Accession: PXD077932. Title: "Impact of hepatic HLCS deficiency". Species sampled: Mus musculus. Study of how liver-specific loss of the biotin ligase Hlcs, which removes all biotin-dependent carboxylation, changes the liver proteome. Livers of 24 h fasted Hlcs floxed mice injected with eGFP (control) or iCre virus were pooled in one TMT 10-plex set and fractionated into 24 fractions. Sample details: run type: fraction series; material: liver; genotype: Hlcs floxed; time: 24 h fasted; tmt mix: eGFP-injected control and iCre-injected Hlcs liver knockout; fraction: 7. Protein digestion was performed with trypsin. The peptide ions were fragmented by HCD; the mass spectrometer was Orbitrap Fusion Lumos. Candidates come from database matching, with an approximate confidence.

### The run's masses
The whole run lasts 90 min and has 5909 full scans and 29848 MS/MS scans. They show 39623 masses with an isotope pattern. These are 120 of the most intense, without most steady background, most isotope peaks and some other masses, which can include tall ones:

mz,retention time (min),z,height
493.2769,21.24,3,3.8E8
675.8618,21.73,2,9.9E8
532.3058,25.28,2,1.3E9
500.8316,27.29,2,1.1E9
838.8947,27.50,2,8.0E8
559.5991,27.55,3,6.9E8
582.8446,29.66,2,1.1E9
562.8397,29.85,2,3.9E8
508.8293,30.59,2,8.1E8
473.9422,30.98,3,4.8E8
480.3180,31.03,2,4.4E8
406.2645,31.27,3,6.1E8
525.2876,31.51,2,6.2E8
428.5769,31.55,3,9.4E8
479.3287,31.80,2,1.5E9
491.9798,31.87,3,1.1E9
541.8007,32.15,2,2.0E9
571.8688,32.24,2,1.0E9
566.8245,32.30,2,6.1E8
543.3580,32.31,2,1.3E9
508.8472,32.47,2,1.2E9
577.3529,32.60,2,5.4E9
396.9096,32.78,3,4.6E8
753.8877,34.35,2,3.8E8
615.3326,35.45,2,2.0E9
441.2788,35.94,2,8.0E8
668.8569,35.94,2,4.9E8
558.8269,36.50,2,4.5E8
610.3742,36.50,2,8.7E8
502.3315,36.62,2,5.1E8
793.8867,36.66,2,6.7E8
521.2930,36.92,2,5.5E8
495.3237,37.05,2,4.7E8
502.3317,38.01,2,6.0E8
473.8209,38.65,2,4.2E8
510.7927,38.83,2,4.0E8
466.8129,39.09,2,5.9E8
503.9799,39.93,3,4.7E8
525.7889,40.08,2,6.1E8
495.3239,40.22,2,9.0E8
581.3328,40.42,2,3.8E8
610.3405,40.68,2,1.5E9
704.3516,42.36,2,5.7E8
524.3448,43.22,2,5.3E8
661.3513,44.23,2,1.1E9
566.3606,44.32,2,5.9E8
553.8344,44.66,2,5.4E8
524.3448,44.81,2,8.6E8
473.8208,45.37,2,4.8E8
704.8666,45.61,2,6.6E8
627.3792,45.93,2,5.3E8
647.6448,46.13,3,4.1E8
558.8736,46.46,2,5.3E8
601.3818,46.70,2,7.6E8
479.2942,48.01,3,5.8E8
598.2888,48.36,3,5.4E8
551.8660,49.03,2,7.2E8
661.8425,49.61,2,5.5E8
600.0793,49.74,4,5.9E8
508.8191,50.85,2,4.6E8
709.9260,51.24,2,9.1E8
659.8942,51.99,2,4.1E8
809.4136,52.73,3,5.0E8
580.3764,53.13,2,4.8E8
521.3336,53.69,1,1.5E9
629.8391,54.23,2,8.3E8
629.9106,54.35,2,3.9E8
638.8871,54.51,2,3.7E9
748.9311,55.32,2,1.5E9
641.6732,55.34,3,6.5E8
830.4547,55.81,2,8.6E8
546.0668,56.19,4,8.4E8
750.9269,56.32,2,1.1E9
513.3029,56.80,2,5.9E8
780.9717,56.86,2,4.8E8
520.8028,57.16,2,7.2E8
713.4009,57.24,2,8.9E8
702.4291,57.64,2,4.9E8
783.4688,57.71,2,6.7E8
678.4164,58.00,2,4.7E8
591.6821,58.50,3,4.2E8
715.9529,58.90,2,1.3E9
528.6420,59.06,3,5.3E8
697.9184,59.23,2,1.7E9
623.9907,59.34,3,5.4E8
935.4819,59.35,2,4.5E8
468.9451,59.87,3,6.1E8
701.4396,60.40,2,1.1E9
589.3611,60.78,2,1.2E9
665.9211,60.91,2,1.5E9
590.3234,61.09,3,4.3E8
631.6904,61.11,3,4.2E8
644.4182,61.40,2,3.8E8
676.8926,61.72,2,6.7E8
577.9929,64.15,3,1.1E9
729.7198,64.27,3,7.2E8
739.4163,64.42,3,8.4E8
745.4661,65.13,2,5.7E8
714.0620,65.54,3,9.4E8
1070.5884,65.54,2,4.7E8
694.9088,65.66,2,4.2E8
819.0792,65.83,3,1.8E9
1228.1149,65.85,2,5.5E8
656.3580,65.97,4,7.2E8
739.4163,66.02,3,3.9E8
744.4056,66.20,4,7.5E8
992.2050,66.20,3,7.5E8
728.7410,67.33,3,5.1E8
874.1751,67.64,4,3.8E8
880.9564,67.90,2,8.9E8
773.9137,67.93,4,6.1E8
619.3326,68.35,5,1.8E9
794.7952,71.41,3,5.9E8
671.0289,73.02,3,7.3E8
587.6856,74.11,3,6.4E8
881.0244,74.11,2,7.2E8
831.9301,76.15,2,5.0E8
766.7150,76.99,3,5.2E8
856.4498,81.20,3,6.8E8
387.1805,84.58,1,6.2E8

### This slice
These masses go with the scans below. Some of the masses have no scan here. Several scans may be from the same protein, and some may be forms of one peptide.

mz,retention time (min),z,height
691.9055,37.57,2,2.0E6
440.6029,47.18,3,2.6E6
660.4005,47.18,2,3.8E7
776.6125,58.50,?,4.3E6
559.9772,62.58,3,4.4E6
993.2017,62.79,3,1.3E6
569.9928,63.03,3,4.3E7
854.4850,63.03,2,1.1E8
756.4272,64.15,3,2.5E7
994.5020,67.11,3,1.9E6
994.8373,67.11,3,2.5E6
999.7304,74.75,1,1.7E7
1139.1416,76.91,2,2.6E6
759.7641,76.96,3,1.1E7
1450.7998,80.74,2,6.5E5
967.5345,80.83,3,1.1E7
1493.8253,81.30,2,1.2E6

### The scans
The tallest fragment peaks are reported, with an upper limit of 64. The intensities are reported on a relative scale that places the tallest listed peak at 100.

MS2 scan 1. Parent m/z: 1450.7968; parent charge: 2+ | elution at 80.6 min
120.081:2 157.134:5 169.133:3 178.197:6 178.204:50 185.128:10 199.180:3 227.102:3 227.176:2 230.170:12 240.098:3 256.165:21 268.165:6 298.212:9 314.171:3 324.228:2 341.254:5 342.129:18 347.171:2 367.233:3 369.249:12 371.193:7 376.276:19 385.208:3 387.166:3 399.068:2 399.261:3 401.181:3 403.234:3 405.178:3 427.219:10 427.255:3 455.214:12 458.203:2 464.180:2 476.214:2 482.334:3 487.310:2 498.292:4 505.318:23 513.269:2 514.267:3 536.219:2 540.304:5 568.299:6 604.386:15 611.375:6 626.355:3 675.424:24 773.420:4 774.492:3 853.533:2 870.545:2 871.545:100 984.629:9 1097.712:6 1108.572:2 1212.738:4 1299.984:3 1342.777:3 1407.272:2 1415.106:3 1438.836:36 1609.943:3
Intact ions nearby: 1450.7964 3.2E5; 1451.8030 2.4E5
Peak labels:
y1 +K[TMT6plex]	376.276
y2 +E	505.318
y3 +V	604.386
y4 +A	675.424
y5 +V	774.492
y6 +P	871.545
y7 +I	984.629
y8 +I	1097.712
y9 +D	1212.738
y11 +PE	1438.836
b2 +AI	185.128
b3 +A	256.165
b4 +L	369.249
b5 +L	482.334
b6 +E	611.375
y2-H2O	487.310
y6-H2O	853.533
a2	157.134
a4	341.254
int LL-CO	199.180
int PE	227.102
int LL	227.176
int GIP	268.165
int IAL	298.212
int IIP	324.228
int PED	342.129
int QFA	347.171
int PVAV	367.233
int LEQ	371.193
int EQF-H2O	387.166
int EQF	405.178
int ALLE	427.255
int IPED	455.214
int EQFA	476.214
int PEDII	568.299
imm. F	120.081
whole tag	230.170
First choice: AIALLEQFASM[Oxidation]TGIPEDIIPVAVEK[TMT6plex], probability 0.99

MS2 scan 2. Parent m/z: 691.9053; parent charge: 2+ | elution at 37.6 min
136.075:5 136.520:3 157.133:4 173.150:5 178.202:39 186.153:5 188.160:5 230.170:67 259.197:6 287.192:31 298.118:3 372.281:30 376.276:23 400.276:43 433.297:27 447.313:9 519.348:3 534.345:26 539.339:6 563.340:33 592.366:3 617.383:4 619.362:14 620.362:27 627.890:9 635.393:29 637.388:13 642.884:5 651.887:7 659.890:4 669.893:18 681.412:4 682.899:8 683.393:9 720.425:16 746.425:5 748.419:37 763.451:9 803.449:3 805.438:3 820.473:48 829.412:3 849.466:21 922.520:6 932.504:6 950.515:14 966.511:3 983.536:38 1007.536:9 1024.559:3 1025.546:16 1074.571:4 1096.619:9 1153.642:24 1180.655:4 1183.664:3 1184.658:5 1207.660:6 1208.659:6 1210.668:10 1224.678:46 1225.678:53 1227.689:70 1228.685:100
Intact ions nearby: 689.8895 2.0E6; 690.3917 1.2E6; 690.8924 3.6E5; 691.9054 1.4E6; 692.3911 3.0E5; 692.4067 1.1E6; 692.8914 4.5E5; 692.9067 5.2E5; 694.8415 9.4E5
Peak labels:
y1 +K[TMT6plex]	376.276
y2 +G	433.297
y3 +T	534.345
y4 +T	635.393
y5 +Q	763.451
y6 +G	820.473
y7 +Y	983.536
y8 +L	1096.619
b1 +[TMT6plex]-G	287.192
b2 +L	400.276
b3 +Y	563.340
b4 +G	620.362
b5 +Q	748.419
b6 +T	849.466
b7 +T	950.515
b8 +G	1007.536
y4-H2O	617.383
y5-NH3	746.425
y6-NH3	803.449
y7-NH3	966.511
b7-H2O	932.504
a1	259.197
a2	372.281
a4	592.366
a5	720.425
a7	922.520
precursor-H2O++	682.899
precursor-NH3++	683.393
imm. Y	136.075
whole tag	230.170
First choice: [TMT6plex]-GLYGQTTGK[TMT6plex], probability 0.99

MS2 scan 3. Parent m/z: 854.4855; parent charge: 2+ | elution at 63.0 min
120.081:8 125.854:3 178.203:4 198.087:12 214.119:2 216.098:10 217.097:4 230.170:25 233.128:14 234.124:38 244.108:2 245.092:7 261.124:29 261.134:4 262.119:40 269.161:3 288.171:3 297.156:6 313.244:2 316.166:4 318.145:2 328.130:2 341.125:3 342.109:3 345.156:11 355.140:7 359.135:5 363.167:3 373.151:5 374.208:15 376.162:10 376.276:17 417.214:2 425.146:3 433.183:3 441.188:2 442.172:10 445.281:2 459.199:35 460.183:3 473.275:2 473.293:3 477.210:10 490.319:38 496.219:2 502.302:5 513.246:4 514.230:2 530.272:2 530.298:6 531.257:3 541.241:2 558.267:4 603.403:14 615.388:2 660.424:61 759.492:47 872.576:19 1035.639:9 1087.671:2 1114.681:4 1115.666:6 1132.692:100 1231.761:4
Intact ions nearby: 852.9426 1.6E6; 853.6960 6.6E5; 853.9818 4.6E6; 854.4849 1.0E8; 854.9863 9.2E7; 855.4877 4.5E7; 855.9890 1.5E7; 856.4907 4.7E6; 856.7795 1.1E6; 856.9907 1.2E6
Peak labels:
y1 +K[TMT6plex]	376.276
y2 +N	490.319
y3 +I	603.403
y4 +G	660.424
y5 +V	759.492
y6 +I	872.576
y7 +Y	1035.639
y8 +P	1132.692
y9 +V	1231.761
b2 +NF	262.119
b3 +N	376.162
b4 +T	477.210
y2-NH3	473.293
y8-NH3	1115.666
b2-H2O	244.108
b2-NH3	245.092
b3-NH3	359.135
b4-H2O	459.199
b4-NH3	460.183
b5-H2O	558.267
a2	234.124
int NT-H2O	198.087
int NT	216.098
int PY-CO	233.128
int PY	261.124
int FNT-H2O	345.156
int FNT	363.167
int PYI	374.208
int VPYI	473.275
int PYIVG	530.298
imm. F	120.081
whole tag	230.170
First choice: NFNTVPYIVGINK[TMT6plex], probability 0.99

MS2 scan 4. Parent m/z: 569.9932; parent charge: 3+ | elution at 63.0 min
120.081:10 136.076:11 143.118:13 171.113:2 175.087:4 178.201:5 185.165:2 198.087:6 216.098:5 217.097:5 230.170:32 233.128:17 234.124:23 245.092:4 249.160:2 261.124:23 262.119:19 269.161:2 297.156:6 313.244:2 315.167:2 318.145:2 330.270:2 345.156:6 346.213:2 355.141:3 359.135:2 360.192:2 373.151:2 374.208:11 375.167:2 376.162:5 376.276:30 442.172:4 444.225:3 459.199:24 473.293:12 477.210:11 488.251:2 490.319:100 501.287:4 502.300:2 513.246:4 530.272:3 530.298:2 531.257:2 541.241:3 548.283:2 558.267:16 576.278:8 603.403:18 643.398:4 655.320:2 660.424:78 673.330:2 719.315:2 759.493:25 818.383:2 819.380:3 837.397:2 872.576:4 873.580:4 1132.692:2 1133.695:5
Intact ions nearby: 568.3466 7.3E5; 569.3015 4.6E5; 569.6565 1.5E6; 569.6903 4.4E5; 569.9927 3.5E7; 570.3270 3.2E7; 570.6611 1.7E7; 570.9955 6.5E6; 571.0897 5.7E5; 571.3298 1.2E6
The same neutral mass as scan 3, at another charge and at about the same time. Recurring here: scan 3's b4, y1, y2, y3, y4, y5, y6 and y8.
Peak labels:
y1 +K[TMT6plex]	376.276
y2 +N	490.319
y3 +I	603.403
y4 +G	660.424
y5 +V	759.493
y6 +I	872.576
y8 +PY	1132.692
b2 +NF	262.119
b3 +N	376.162
b4 +T	477.210
b5 +V	576.278
b6 +P	673.330
y2-NH3	473.293
y4-NH3	643.398
b2-NH3	245.092
b3-NH3	359.135
b4-H2O	459.199
b5-H2O	558.267
b6-H2O	655.320
b7-H2O	818.383
a2	234.124
a5	548.283
int GI-CO	143.118
int GI	171.113
int NT-H2O	198.087
int NT	216.098
int PY-CO	233.128
int PY	261.124
int NTV-H2O	297.156
int NTV	315.167
int VPY	360.192
int PYI	374.208
int PYIVG	530.298
imm. F	120.081
imm. Y	136.076
whole tag	230.170
y6 isotope	873.580
First choice: NFNTVPYIVGINK[TMT6plex], probability 0.99

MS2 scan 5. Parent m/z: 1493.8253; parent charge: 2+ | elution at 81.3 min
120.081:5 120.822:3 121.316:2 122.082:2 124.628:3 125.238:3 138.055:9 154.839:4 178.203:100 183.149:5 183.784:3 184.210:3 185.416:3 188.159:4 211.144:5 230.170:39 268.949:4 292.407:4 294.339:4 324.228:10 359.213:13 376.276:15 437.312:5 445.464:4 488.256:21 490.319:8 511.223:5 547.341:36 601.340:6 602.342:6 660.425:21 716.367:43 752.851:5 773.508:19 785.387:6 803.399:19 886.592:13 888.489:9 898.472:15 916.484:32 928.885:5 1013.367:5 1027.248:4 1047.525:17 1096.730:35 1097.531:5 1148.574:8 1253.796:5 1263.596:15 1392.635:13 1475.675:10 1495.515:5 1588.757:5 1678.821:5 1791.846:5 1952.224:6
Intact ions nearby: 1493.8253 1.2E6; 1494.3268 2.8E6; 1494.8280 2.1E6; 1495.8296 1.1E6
Peak labels:
y1 +K[TMT6plex]	376.276
y2 +N	490.319
y3 +G	547.341
y4 +L	660.425
y5 +I	773.508
y6 +L	886.592
y8 +PI	1096.730
b1 +[TMT6plex]-E	359.213
b2 +E	488.256
b3 +L	601.340
b4 +D	716.367
b5 +S	803.399
b6 +L	916.484
b7 +M	1047.525
b8 +T	1148.574
b9 +D	1263.596
b10 +E	1392.635
b14	1791.846
b5-H2O	785.387
b6-H2O	898.472
b11-H2O	1475.675
b12-H2O	1588.757
a6	888.489
int PI-CO	183.149
int PI	211.144
int PIL	324.228
int PILI	437.312
whole tag	230.170
First choice: [TMT6plex]-EELDSLMTDETIANVPILILGNK[TMT6plex], probability 0.99

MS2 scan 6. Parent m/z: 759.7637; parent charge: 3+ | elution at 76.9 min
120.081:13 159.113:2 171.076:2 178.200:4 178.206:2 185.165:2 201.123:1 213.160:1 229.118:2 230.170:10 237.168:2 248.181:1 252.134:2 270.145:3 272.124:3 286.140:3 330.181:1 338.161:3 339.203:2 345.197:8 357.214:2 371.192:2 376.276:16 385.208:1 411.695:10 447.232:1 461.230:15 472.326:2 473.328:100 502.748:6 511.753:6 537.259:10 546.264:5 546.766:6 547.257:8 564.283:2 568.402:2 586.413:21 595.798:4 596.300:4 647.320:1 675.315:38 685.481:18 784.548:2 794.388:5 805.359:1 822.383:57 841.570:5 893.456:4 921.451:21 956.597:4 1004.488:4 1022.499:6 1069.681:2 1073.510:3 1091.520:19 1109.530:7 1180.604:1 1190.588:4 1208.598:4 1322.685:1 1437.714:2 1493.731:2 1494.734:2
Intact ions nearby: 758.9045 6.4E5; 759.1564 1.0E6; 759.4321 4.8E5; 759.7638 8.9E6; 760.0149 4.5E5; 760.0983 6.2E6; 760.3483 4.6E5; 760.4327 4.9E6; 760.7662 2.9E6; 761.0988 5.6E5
Peak labels:
y1 +K[TMT6plex]	376.276
y2 +P	473.328
y2++	237.168
y3 +L	586.413
y4 +V	685.481
y5 +V	784.548
y6 +G	841.570
y7 +D	956.597
y8 +L	1069.681
b1 +[TMT6plex]-N[Deamidated]	345.197
b3 +SD	547.257
b4 +Q	675.315
b5 +F	822.383
b6 +V	921.451
b7 +T	1022.499
b8 +S	1109.530
b9 +V	1208.598
b12 +LDG	1493.731
y3-H2O	568.402
b5-NH3	805.359
b7-H2O	1004.488
b8-H2O	1091.520
b9-H2O	1190.588
a4	647.320
a5	794.388
a6	893.456
a9	1180.604
int VL-CO	185.165
int VT	201.123
int VL	213.160
int LD	229.118
int DGV	272.124
int LDG	286.140
int DGVV	371.192
int VLDG	385.208
imm. F	120.081
whole tag	230.170
b12 isotope	1494.734
First choice: [TMT6plex]-N[Deamidated]SDQFVTSVLDGVVLPK[TMT6plex], probability 0.99

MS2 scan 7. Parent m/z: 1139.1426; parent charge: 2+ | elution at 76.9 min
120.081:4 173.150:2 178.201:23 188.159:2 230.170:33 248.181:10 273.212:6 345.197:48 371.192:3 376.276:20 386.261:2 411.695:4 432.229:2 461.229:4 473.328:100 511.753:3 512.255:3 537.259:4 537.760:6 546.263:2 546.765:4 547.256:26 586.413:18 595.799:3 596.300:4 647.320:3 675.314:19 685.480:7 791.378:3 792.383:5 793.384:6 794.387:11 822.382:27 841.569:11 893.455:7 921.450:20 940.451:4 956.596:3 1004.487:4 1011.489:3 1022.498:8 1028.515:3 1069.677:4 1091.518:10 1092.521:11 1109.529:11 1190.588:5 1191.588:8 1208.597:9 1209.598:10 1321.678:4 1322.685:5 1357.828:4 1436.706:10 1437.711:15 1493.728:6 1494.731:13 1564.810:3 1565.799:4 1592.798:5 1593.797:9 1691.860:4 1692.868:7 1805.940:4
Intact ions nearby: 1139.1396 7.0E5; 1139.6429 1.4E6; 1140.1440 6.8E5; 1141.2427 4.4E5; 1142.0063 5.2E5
Same neutral mass as scan 6, at another charge and at about the same time. The peaks in common include that scan's b12, y1, y2, y3, y4, y6, y7 and y8.
Peak labels:
y1 +K[TMT6plex]	376.276
y2 +P	473.328
y3 +L	586.413
y4 +V	685.480
y6 +GV	841.569
y7 +D	956.596
y8 +L	1069.677
b1 +[TMT6plex]-N[Deamidated]	345.197
b2 +S	432.229
b3 +D	547.256
b4 +Q	675.314
b5 +F	822.382
b6 +V	921.450
b7 +T	1022.498
b8 +S	1109.529
b9 +V	1208.597
b10 +L	1321.678
b11 +D	1436.706
b12 +G	1493.728
b13 +V	1592.798
b14 +V	1691.860
b7-H2O	1004.487
b8-H2O	1091.518
b9-H2O	1190.588
a4	647.320
a5	794.387
a6	893.455
a13	1564.810
int DGVV	371.192
imm. F	120.081
whole tag	230.170
b8-H2O isotope	1092.521
b9 isotope	1209.598
b10 isotope	1322.685
b11 isotope	1437.711
b13 isotope	1593.797
First choice: [TMT6plex]-N[Deamidated]SDQFVTSVLDGVVLPK[TMT6plex], probability 0.99

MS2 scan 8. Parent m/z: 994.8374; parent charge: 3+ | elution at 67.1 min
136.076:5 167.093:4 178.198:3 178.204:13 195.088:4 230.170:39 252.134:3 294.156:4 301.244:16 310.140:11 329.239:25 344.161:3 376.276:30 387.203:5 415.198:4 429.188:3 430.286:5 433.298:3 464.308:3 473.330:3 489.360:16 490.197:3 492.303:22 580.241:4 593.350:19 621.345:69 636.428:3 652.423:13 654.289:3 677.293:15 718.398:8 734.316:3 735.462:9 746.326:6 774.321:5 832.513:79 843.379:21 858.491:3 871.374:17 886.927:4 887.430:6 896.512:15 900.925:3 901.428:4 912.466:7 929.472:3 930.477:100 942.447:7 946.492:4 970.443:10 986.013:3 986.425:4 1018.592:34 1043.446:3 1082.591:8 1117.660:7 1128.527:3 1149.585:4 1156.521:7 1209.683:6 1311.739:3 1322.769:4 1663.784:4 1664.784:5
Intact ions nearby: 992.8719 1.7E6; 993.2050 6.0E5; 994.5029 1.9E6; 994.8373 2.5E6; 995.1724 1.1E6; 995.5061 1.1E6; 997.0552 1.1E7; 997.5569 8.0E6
Peak labels:
y1 +K[TMT6plex]	376.276
y2 +L	489.360
y3 +Y	652.423
y5 +PM[Oxidation]	896.512
y6 +W	1082.591
y13++	929.472
b1 +[TMT6plex]-V	329.239
b2 +Y	492.303
b3 +E	621.345
b4 +P	718.398
b6 +PD	930.477
b13	1663.784
b14++ +H	900.925
y4-CH4SO	735.462
y5-CH4SO	832.513
y6-CH4SO	1018.592
y7-CH4SO	1117.660
y9-CH4SO	1311.739
b6-H2O	912.466
a1	301.244
a2	464.308
a3	593.350
int GH-CO	167.093
int GH	195.088
int PPG	252.134
int GHV	294.156
int PPD	310.140
int PPGY	415.198
int PGYFD	580.241
int PPGYFD	677.293
imm. Y	136.076
whole tag	230.170
b14++ isotope	901.428
b13 isotope	1664.784
First choice: [TMT6plex]-VYEPPDPPGYFDGHVWPM[Oxidation]YLK[TMT6plex] via the M+1 peak, probability 0.95

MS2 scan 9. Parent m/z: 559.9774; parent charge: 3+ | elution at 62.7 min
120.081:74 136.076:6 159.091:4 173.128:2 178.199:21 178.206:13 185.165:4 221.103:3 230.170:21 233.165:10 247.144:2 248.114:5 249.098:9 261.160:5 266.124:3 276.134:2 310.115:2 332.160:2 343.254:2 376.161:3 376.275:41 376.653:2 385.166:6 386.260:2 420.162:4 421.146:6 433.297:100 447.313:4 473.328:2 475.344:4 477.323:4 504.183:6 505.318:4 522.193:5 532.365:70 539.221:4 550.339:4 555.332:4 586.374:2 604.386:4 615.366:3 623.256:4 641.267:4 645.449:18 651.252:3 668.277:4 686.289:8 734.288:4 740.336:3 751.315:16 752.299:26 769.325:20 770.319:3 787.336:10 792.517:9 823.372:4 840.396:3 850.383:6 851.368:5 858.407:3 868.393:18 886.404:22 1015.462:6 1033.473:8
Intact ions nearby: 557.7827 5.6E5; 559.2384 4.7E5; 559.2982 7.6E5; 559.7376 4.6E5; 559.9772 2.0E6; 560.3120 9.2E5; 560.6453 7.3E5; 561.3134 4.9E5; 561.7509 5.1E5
Peak labels:
y1 +K[TMT6plex]	376.275
y2 +G	433.297
y3 +V	532.365
y4 +L	645.449
y5 +F	792.517
b2 +QH	266.124
b5 +GDT	539.221
b6 +F	686.289
b7 +T	787.336
b8 +V	886.404
b9 +F	1033.473
b2-H2O	248.114
b2-NH3	249.098
b4-H2O	420.162
b4-NH3	421.146
b5-NH3	522.193
b6-H2O	668.277
b7-H2O	769.325
b7-H2O++	385.166
b8-H2O	868.393
b9-H2O	1015.462
a8	858.407
int FL-CO	233.165
int VF	247.144
int FL	261.160
int HGD	310.115
imm. F	120.081
whole tag	230.170
First choice: QHGDTFTVFLVGK[TMT6plex], probability 0.99

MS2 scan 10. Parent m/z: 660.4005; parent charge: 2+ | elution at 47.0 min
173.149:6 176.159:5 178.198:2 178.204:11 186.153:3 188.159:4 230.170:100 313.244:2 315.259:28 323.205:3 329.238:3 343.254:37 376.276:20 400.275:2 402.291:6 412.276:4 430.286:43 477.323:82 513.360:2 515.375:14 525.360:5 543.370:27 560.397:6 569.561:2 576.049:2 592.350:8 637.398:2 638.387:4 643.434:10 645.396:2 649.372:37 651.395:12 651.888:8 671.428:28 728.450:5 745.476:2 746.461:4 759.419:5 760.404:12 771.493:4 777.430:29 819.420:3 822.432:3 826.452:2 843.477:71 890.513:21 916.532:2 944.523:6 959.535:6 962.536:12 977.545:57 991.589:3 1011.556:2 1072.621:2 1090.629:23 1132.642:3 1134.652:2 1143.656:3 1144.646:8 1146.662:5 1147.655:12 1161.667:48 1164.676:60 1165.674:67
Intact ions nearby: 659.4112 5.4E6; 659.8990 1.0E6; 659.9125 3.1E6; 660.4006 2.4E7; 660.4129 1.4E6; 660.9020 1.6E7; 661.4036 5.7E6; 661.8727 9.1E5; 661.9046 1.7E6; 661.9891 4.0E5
Peak labels:
y1 +K[TMT6plex]	376.276
y2 +T	477.323
y3 +D	592.350
y4 +G	649.372
y5 +Q	777.430
y6 +L	890.513
y7 +S	977.545
b1 +[TMT6plex]-L	343.254
b2 +S	430.286
b3 +L	543.370
b4 +Q	671.428
b5 +G	728.450
b6 +D	843.477
b7 +T	944.523
y5-H2O	759.419
y5-NH3	760.404
y7-H2O	959.535
b2-H2O	412.276
b3-H2O	525.360
b6-NH3	826.452
a1	315.259
a2	402.291
a3	515.375
a4	643.434
a7	916.532
precursor-H2O++	651.395
precursor-NH3++	651.888
whole tag	230.170
First choice: [TMT6plex]-LSLQGDTK[TMT6plex], probability 0.99

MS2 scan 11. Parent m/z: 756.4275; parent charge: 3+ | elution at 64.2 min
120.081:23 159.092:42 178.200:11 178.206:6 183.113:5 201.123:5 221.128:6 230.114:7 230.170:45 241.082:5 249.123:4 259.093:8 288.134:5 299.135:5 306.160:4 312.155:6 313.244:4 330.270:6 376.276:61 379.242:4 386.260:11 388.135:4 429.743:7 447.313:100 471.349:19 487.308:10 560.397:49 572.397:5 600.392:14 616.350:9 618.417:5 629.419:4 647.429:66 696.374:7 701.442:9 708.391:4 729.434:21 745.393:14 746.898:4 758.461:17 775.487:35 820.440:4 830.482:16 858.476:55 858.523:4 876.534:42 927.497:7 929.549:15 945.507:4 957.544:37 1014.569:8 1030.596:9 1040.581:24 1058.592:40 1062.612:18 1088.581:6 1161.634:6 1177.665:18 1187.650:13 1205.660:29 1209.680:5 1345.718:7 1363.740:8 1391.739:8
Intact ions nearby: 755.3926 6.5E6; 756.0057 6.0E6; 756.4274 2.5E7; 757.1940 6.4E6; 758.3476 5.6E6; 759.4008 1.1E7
Peak labels:
y1 +K[TMT6plex]	376.276
y2 +A	447.313
y3 +L	560.397
y4 +S	647.429
y5 +Q	775.487
y6 +T	876.534
y7 +W	1062.612
y8 +F	1209.680
b2 +LK[TMT6plex]	471.349
b3 +E	600.392
b4 +E	729.434
b5 +E	858.476
b5++	429.743
b6 +V	957.544
b7 +T	1058.592
b8 +F	1205.660
b9 +W	1391.739
b9++	696.374
b10++ +T	746.898
y4-H2O	629.419
y5-NH3	758.461
y5-H2O++	379.242
y6-H2O	858.523
b7-H2O	1040.581
b8-H2O	1187.650
a3	572.397
a4	701.442
a5	830.482
a6	929.549
a7	1030.596
a8	1177.665
a9	1363.740
int VT-H2O	183.113
int VT	201.123
int TF-CO	221.128
int TQ	230.114
int EE-H2O	241.082
int TF	249.123
int EE	259.093
int WT	288.134
int EEE	388.135
int K[TMT6plex]E	487.308
int K[TMT6plex]EE	616.350
int K[TMT6plex]EEE	745.393
imm. F	120.081
imm. W	159.092
whole tag	230.170
First choice: LK[TMT6plex]EEEVTFWTQSLAK[TMT6plex], probability 0.99

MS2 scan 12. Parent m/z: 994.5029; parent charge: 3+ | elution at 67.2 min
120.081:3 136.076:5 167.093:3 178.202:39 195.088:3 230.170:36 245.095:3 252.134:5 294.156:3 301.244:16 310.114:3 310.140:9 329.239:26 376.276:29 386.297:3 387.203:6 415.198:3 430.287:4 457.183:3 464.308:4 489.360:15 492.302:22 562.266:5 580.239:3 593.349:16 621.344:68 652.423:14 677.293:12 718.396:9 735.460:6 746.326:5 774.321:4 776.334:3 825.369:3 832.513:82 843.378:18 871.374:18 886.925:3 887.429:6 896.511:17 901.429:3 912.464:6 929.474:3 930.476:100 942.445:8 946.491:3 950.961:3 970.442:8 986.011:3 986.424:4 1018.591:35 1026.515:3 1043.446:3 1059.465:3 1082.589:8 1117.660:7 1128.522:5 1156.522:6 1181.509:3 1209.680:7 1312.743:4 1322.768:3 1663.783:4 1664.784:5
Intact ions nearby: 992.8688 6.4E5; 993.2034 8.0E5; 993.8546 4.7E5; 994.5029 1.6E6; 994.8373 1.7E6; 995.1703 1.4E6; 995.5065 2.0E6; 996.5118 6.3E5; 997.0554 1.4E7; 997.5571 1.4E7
Peak labels:
y1 +K[TMT6plex]	376.276
y2 +L	489.360
y3 +Y	652.423
y5 +PM[Oxidation]	896.511
y6 +W	1082.589
y15++	1026.515
b1 +[TMT6plex]-V	329.239
b2 +Y	492.302
b3 +E	621.344
b4 +P	718.396
b6 +PD	930.476
b13	1663.783
y4-CH4SO	735.460
y5-CH4SO	832.513
y6-CH4SO	1018.591
y7-CH4SO	1117.660
b6-H2O	912.464
a1	301.244
a2	464.308
a3	593.349
int GH-CO	167.093
int GH	195.088
int PM[Oxidation]	245.095
int PPG	252.134
int GHV	294.156
int DGH	310.114
int PPD	310.140
int PPGY	415.198
int FDGH	457.183
int PPGYF	562.266
int PGYFD	580.239
int PPGYFD	677.293
imm. F	120.081
imm. Y	136.076
whole tag	230.170
b13 isotope	1664.784
First choice: [TMT6plex]-VYEPPDPPGYFDGHVWPM[Oxidation]YLK[TMT6plex], probability 0.99

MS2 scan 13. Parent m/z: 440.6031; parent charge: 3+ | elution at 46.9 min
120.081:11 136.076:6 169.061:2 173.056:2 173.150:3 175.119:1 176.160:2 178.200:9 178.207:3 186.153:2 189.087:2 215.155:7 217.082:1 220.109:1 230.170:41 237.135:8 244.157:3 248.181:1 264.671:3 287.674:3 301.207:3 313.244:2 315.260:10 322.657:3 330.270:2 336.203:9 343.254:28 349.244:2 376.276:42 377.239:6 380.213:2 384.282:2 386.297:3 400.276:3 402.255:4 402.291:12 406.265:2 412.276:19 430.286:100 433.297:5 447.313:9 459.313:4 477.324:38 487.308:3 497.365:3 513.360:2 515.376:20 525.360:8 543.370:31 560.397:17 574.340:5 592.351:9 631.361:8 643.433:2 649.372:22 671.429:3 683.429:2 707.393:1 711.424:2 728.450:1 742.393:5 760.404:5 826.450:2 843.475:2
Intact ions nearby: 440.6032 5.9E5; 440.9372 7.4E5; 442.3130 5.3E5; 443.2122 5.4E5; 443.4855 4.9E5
Same neutral mass as scan 10, in a different charge state and at about the same time. Recurring here: scan 10's b3, b4, b5, b6, y1, y2, y3 and y4.
Peak labels:
y1 +K[TMT6plex]	376.276
y2 +T	477.324
y3 +D	592.351
y4 +G	649.372
b1 +[TMT6plex]-L	343.254
b2 +S	430.286
b3 +L	543.370
b4 +Q	671.429
b5 +G	728.450
b6 +D	843.475
y2-H2O	459.313
y3-H2O	574.340
y3-H2O++	287.674
y4-H2O	631.361
y5-NH3	760.404
y5-H2O++	380.213
b2-H2O	412.276
b3-H2O	525.360
b5-NH3	711.424
b6-NH3	826.450
a1	315.260
a2	402.291
a3	515.376
a4	643.433
int GD	173.056
int DT-CO	189.087
int DT	217.082
whole tag	230.170
First choice: [TMT6plex]-LSLQGDTK[TMT6plex], probability 0.99

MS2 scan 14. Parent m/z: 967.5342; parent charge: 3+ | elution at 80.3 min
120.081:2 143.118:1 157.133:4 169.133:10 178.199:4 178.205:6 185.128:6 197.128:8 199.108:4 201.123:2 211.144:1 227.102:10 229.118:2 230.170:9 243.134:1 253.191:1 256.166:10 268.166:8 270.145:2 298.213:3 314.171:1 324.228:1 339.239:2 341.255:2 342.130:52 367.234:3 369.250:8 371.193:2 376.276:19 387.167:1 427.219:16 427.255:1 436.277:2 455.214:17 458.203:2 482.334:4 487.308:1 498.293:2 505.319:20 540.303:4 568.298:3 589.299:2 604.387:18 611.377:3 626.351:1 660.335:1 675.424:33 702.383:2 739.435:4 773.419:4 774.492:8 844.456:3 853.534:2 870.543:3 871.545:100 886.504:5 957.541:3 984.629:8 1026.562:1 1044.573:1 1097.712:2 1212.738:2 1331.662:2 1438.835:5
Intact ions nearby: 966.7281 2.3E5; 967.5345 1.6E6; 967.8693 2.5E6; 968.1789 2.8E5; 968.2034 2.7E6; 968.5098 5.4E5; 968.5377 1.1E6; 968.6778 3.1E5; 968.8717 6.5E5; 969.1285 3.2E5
Same neutral mass as scan 1, at another charge and at about the same time. Shared peaks include scan 1's y3, y4, y5, y6, y7, y8, y9 and y11.
Peak labels:
y1 +K[TMT6plex]	376.276
y2 +E	505.319
y3 +V	604.387
y4 +A	675.424
y5 +V	774.492
y6 +P	871.545
y6++	436.277
y7 +I	984.629
y8 +I	1097.712
y9 +D	1212.738
y11 +PE	1438.835
b2 +AI	185.128
b3 +A	256.166
b4 +L	369.250
b5 +L	482.334
b6 +E	611.377
b7 +Q	739.435
b8 +F	886.504
b9 +A	957.541
b10 +S	1044.573
y2-H2O	487.308
y6-H2O	853.534
b10-H2O	1026.562
b13-H2O	1331.662
a2	157.133
a4	341.255
int PV-CO	169.133
int PV	197.128
int PE-CO	199.108
int DI-CO	201.123
int IP	211.144
int PE	227.102
int DI	229.118
int LE	243.134
int GIP	268.166
int IAL	298.213
int IIP	324.228
int PED	342.130
int PVAV	367.234
int LEQ	371.193
int ALLE	427.255
int IPED	455.214
int PEDII	568.298
imm. F	120.081
whole tag	230.170
First choice: AIALLEQFASM[Oxidation]TGIPEDIIPVAVEK[TMT6plex], probability 0.99

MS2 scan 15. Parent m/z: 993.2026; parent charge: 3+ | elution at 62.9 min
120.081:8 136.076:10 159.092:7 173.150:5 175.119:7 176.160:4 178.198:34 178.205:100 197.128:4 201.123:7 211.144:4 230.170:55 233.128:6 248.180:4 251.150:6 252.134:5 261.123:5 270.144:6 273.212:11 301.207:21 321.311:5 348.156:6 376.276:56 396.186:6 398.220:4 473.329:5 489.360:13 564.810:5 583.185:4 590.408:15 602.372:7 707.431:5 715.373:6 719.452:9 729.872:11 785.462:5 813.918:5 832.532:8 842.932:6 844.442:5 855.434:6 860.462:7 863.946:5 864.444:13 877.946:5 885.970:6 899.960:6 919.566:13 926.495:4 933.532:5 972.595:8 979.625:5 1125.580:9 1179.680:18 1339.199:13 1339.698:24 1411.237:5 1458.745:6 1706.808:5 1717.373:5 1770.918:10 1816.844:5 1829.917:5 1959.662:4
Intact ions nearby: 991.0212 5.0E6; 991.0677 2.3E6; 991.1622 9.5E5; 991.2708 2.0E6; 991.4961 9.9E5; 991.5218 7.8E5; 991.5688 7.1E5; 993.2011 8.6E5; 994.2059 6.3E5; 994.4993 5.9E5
Peak labels:
y1 +K[TMT6plex]	376.276
y2 +L	489.360
y3 +T	590.408
y4 +E	719.452
y5 +L	832.532
y6 +S	919.566
y8 +PY	1179.680
b1 +[TMT6plex]-A	301.207
b14++	863.946
b6-NH3	926.495
b14-NH3++	855.434
a1	273.212
int PAT-H2O	252.134
int PAT	270.144
int PYS	348.156
imm. Y	136.076
imm. W	159.092
whole tag	230.170
b14++ isotope	864.444
First choice: [TMT6plex]-APPYREPSWGSPATAPYSLETLK[TMT6plex] via the M+1 peak, probability 0.90

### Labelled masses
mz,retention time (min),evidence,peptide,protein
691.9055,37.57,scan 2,[TMT6plex]-GLYGQTTGK[TMT6plex],Sar1b (or a close relative)
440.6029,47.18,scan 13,[TMT6plex]-LSLQGDTK[TMT6plex],Ces1f
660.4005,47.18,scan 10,[TMT6plex]-LSLQGDTK[TMT6plex],Ces1f
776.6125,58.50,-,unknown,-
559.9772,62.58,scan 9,QHGDTFTVFLVGK[TMT6plex],Cyp7b1
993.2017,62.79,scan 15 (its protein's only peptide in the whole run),[TMT6plex]-APPYREPSWGSPATAPYSLETLK[TMT6plex] via the M+1 peak,Slc4a1ap (rests on one peptide)
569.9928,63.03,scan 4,NFNTVPYIVGINK[TMT6plex],Ces1f (or a close relative)
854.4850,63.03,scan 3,NFNTVPYIVGINK[TMT6plex],Ces1f (or a close relative)
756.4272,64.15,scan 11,LK[TMT6plex]EEEVTFWTQSLAK[TMT6plex],Ces1f
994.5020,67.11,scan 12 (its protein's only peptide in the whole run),[TMT6plex]-VYEPPDPPGYFDGHVWPM[Oxidation]YLK[TMT6plex],Nmrk1 (rests on one peptide)
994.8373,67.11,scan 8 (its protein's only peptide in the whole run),[TMT6plex]-VYEPPDPPGYFDGHVWPM[Oxidation]YLK[TMT6plex] via the M+1 peak,Nmrk1 (rests on one peptide)
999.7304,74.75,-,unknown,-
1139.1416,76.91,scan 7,[TMT6plex]-N[Deamidated]SDQFVTSVLDGVVLPK[TMT6plex],Ces1f
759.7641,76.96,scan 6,[TMT6plex]-N[Deamidated]SDQFVTSVLDGVVLPK[TMT6plex],Ces1f
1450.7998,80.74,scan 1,AIALLEQFASM[Oxidation]TGIPEDIIPVAVEK[TMT6plex],Ces1f
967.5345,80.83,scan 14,AIALLEQFASM[Oxidation]TGIPEDIIPVAVEK[TMT6plex],Ces1f
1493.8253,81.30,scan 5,[TMT6plex]-EELDSLMTDETIANVPILILGNK[TMT6plex],Sar1b

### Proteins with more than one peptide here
- Scans 1, 3, 4, 6, 7, 10, 11, 13 and 14: 5 peptides of Carboxylesterase 1F (Ces1f, Q91WU0). These scans cover residues 305-329, 339-351, 376-400 and 537-551 of its 561 residues. 1 of the peptides could also come from a close relative.
- Scans 2 and 5: 2 peptides of Small COPII coat GTPase SAR1B (Sar1b, Q9CQC9). These scans cover residues 113-135 and 152-160 of its 198 residues. 1 of the peptides could also come from a close relative.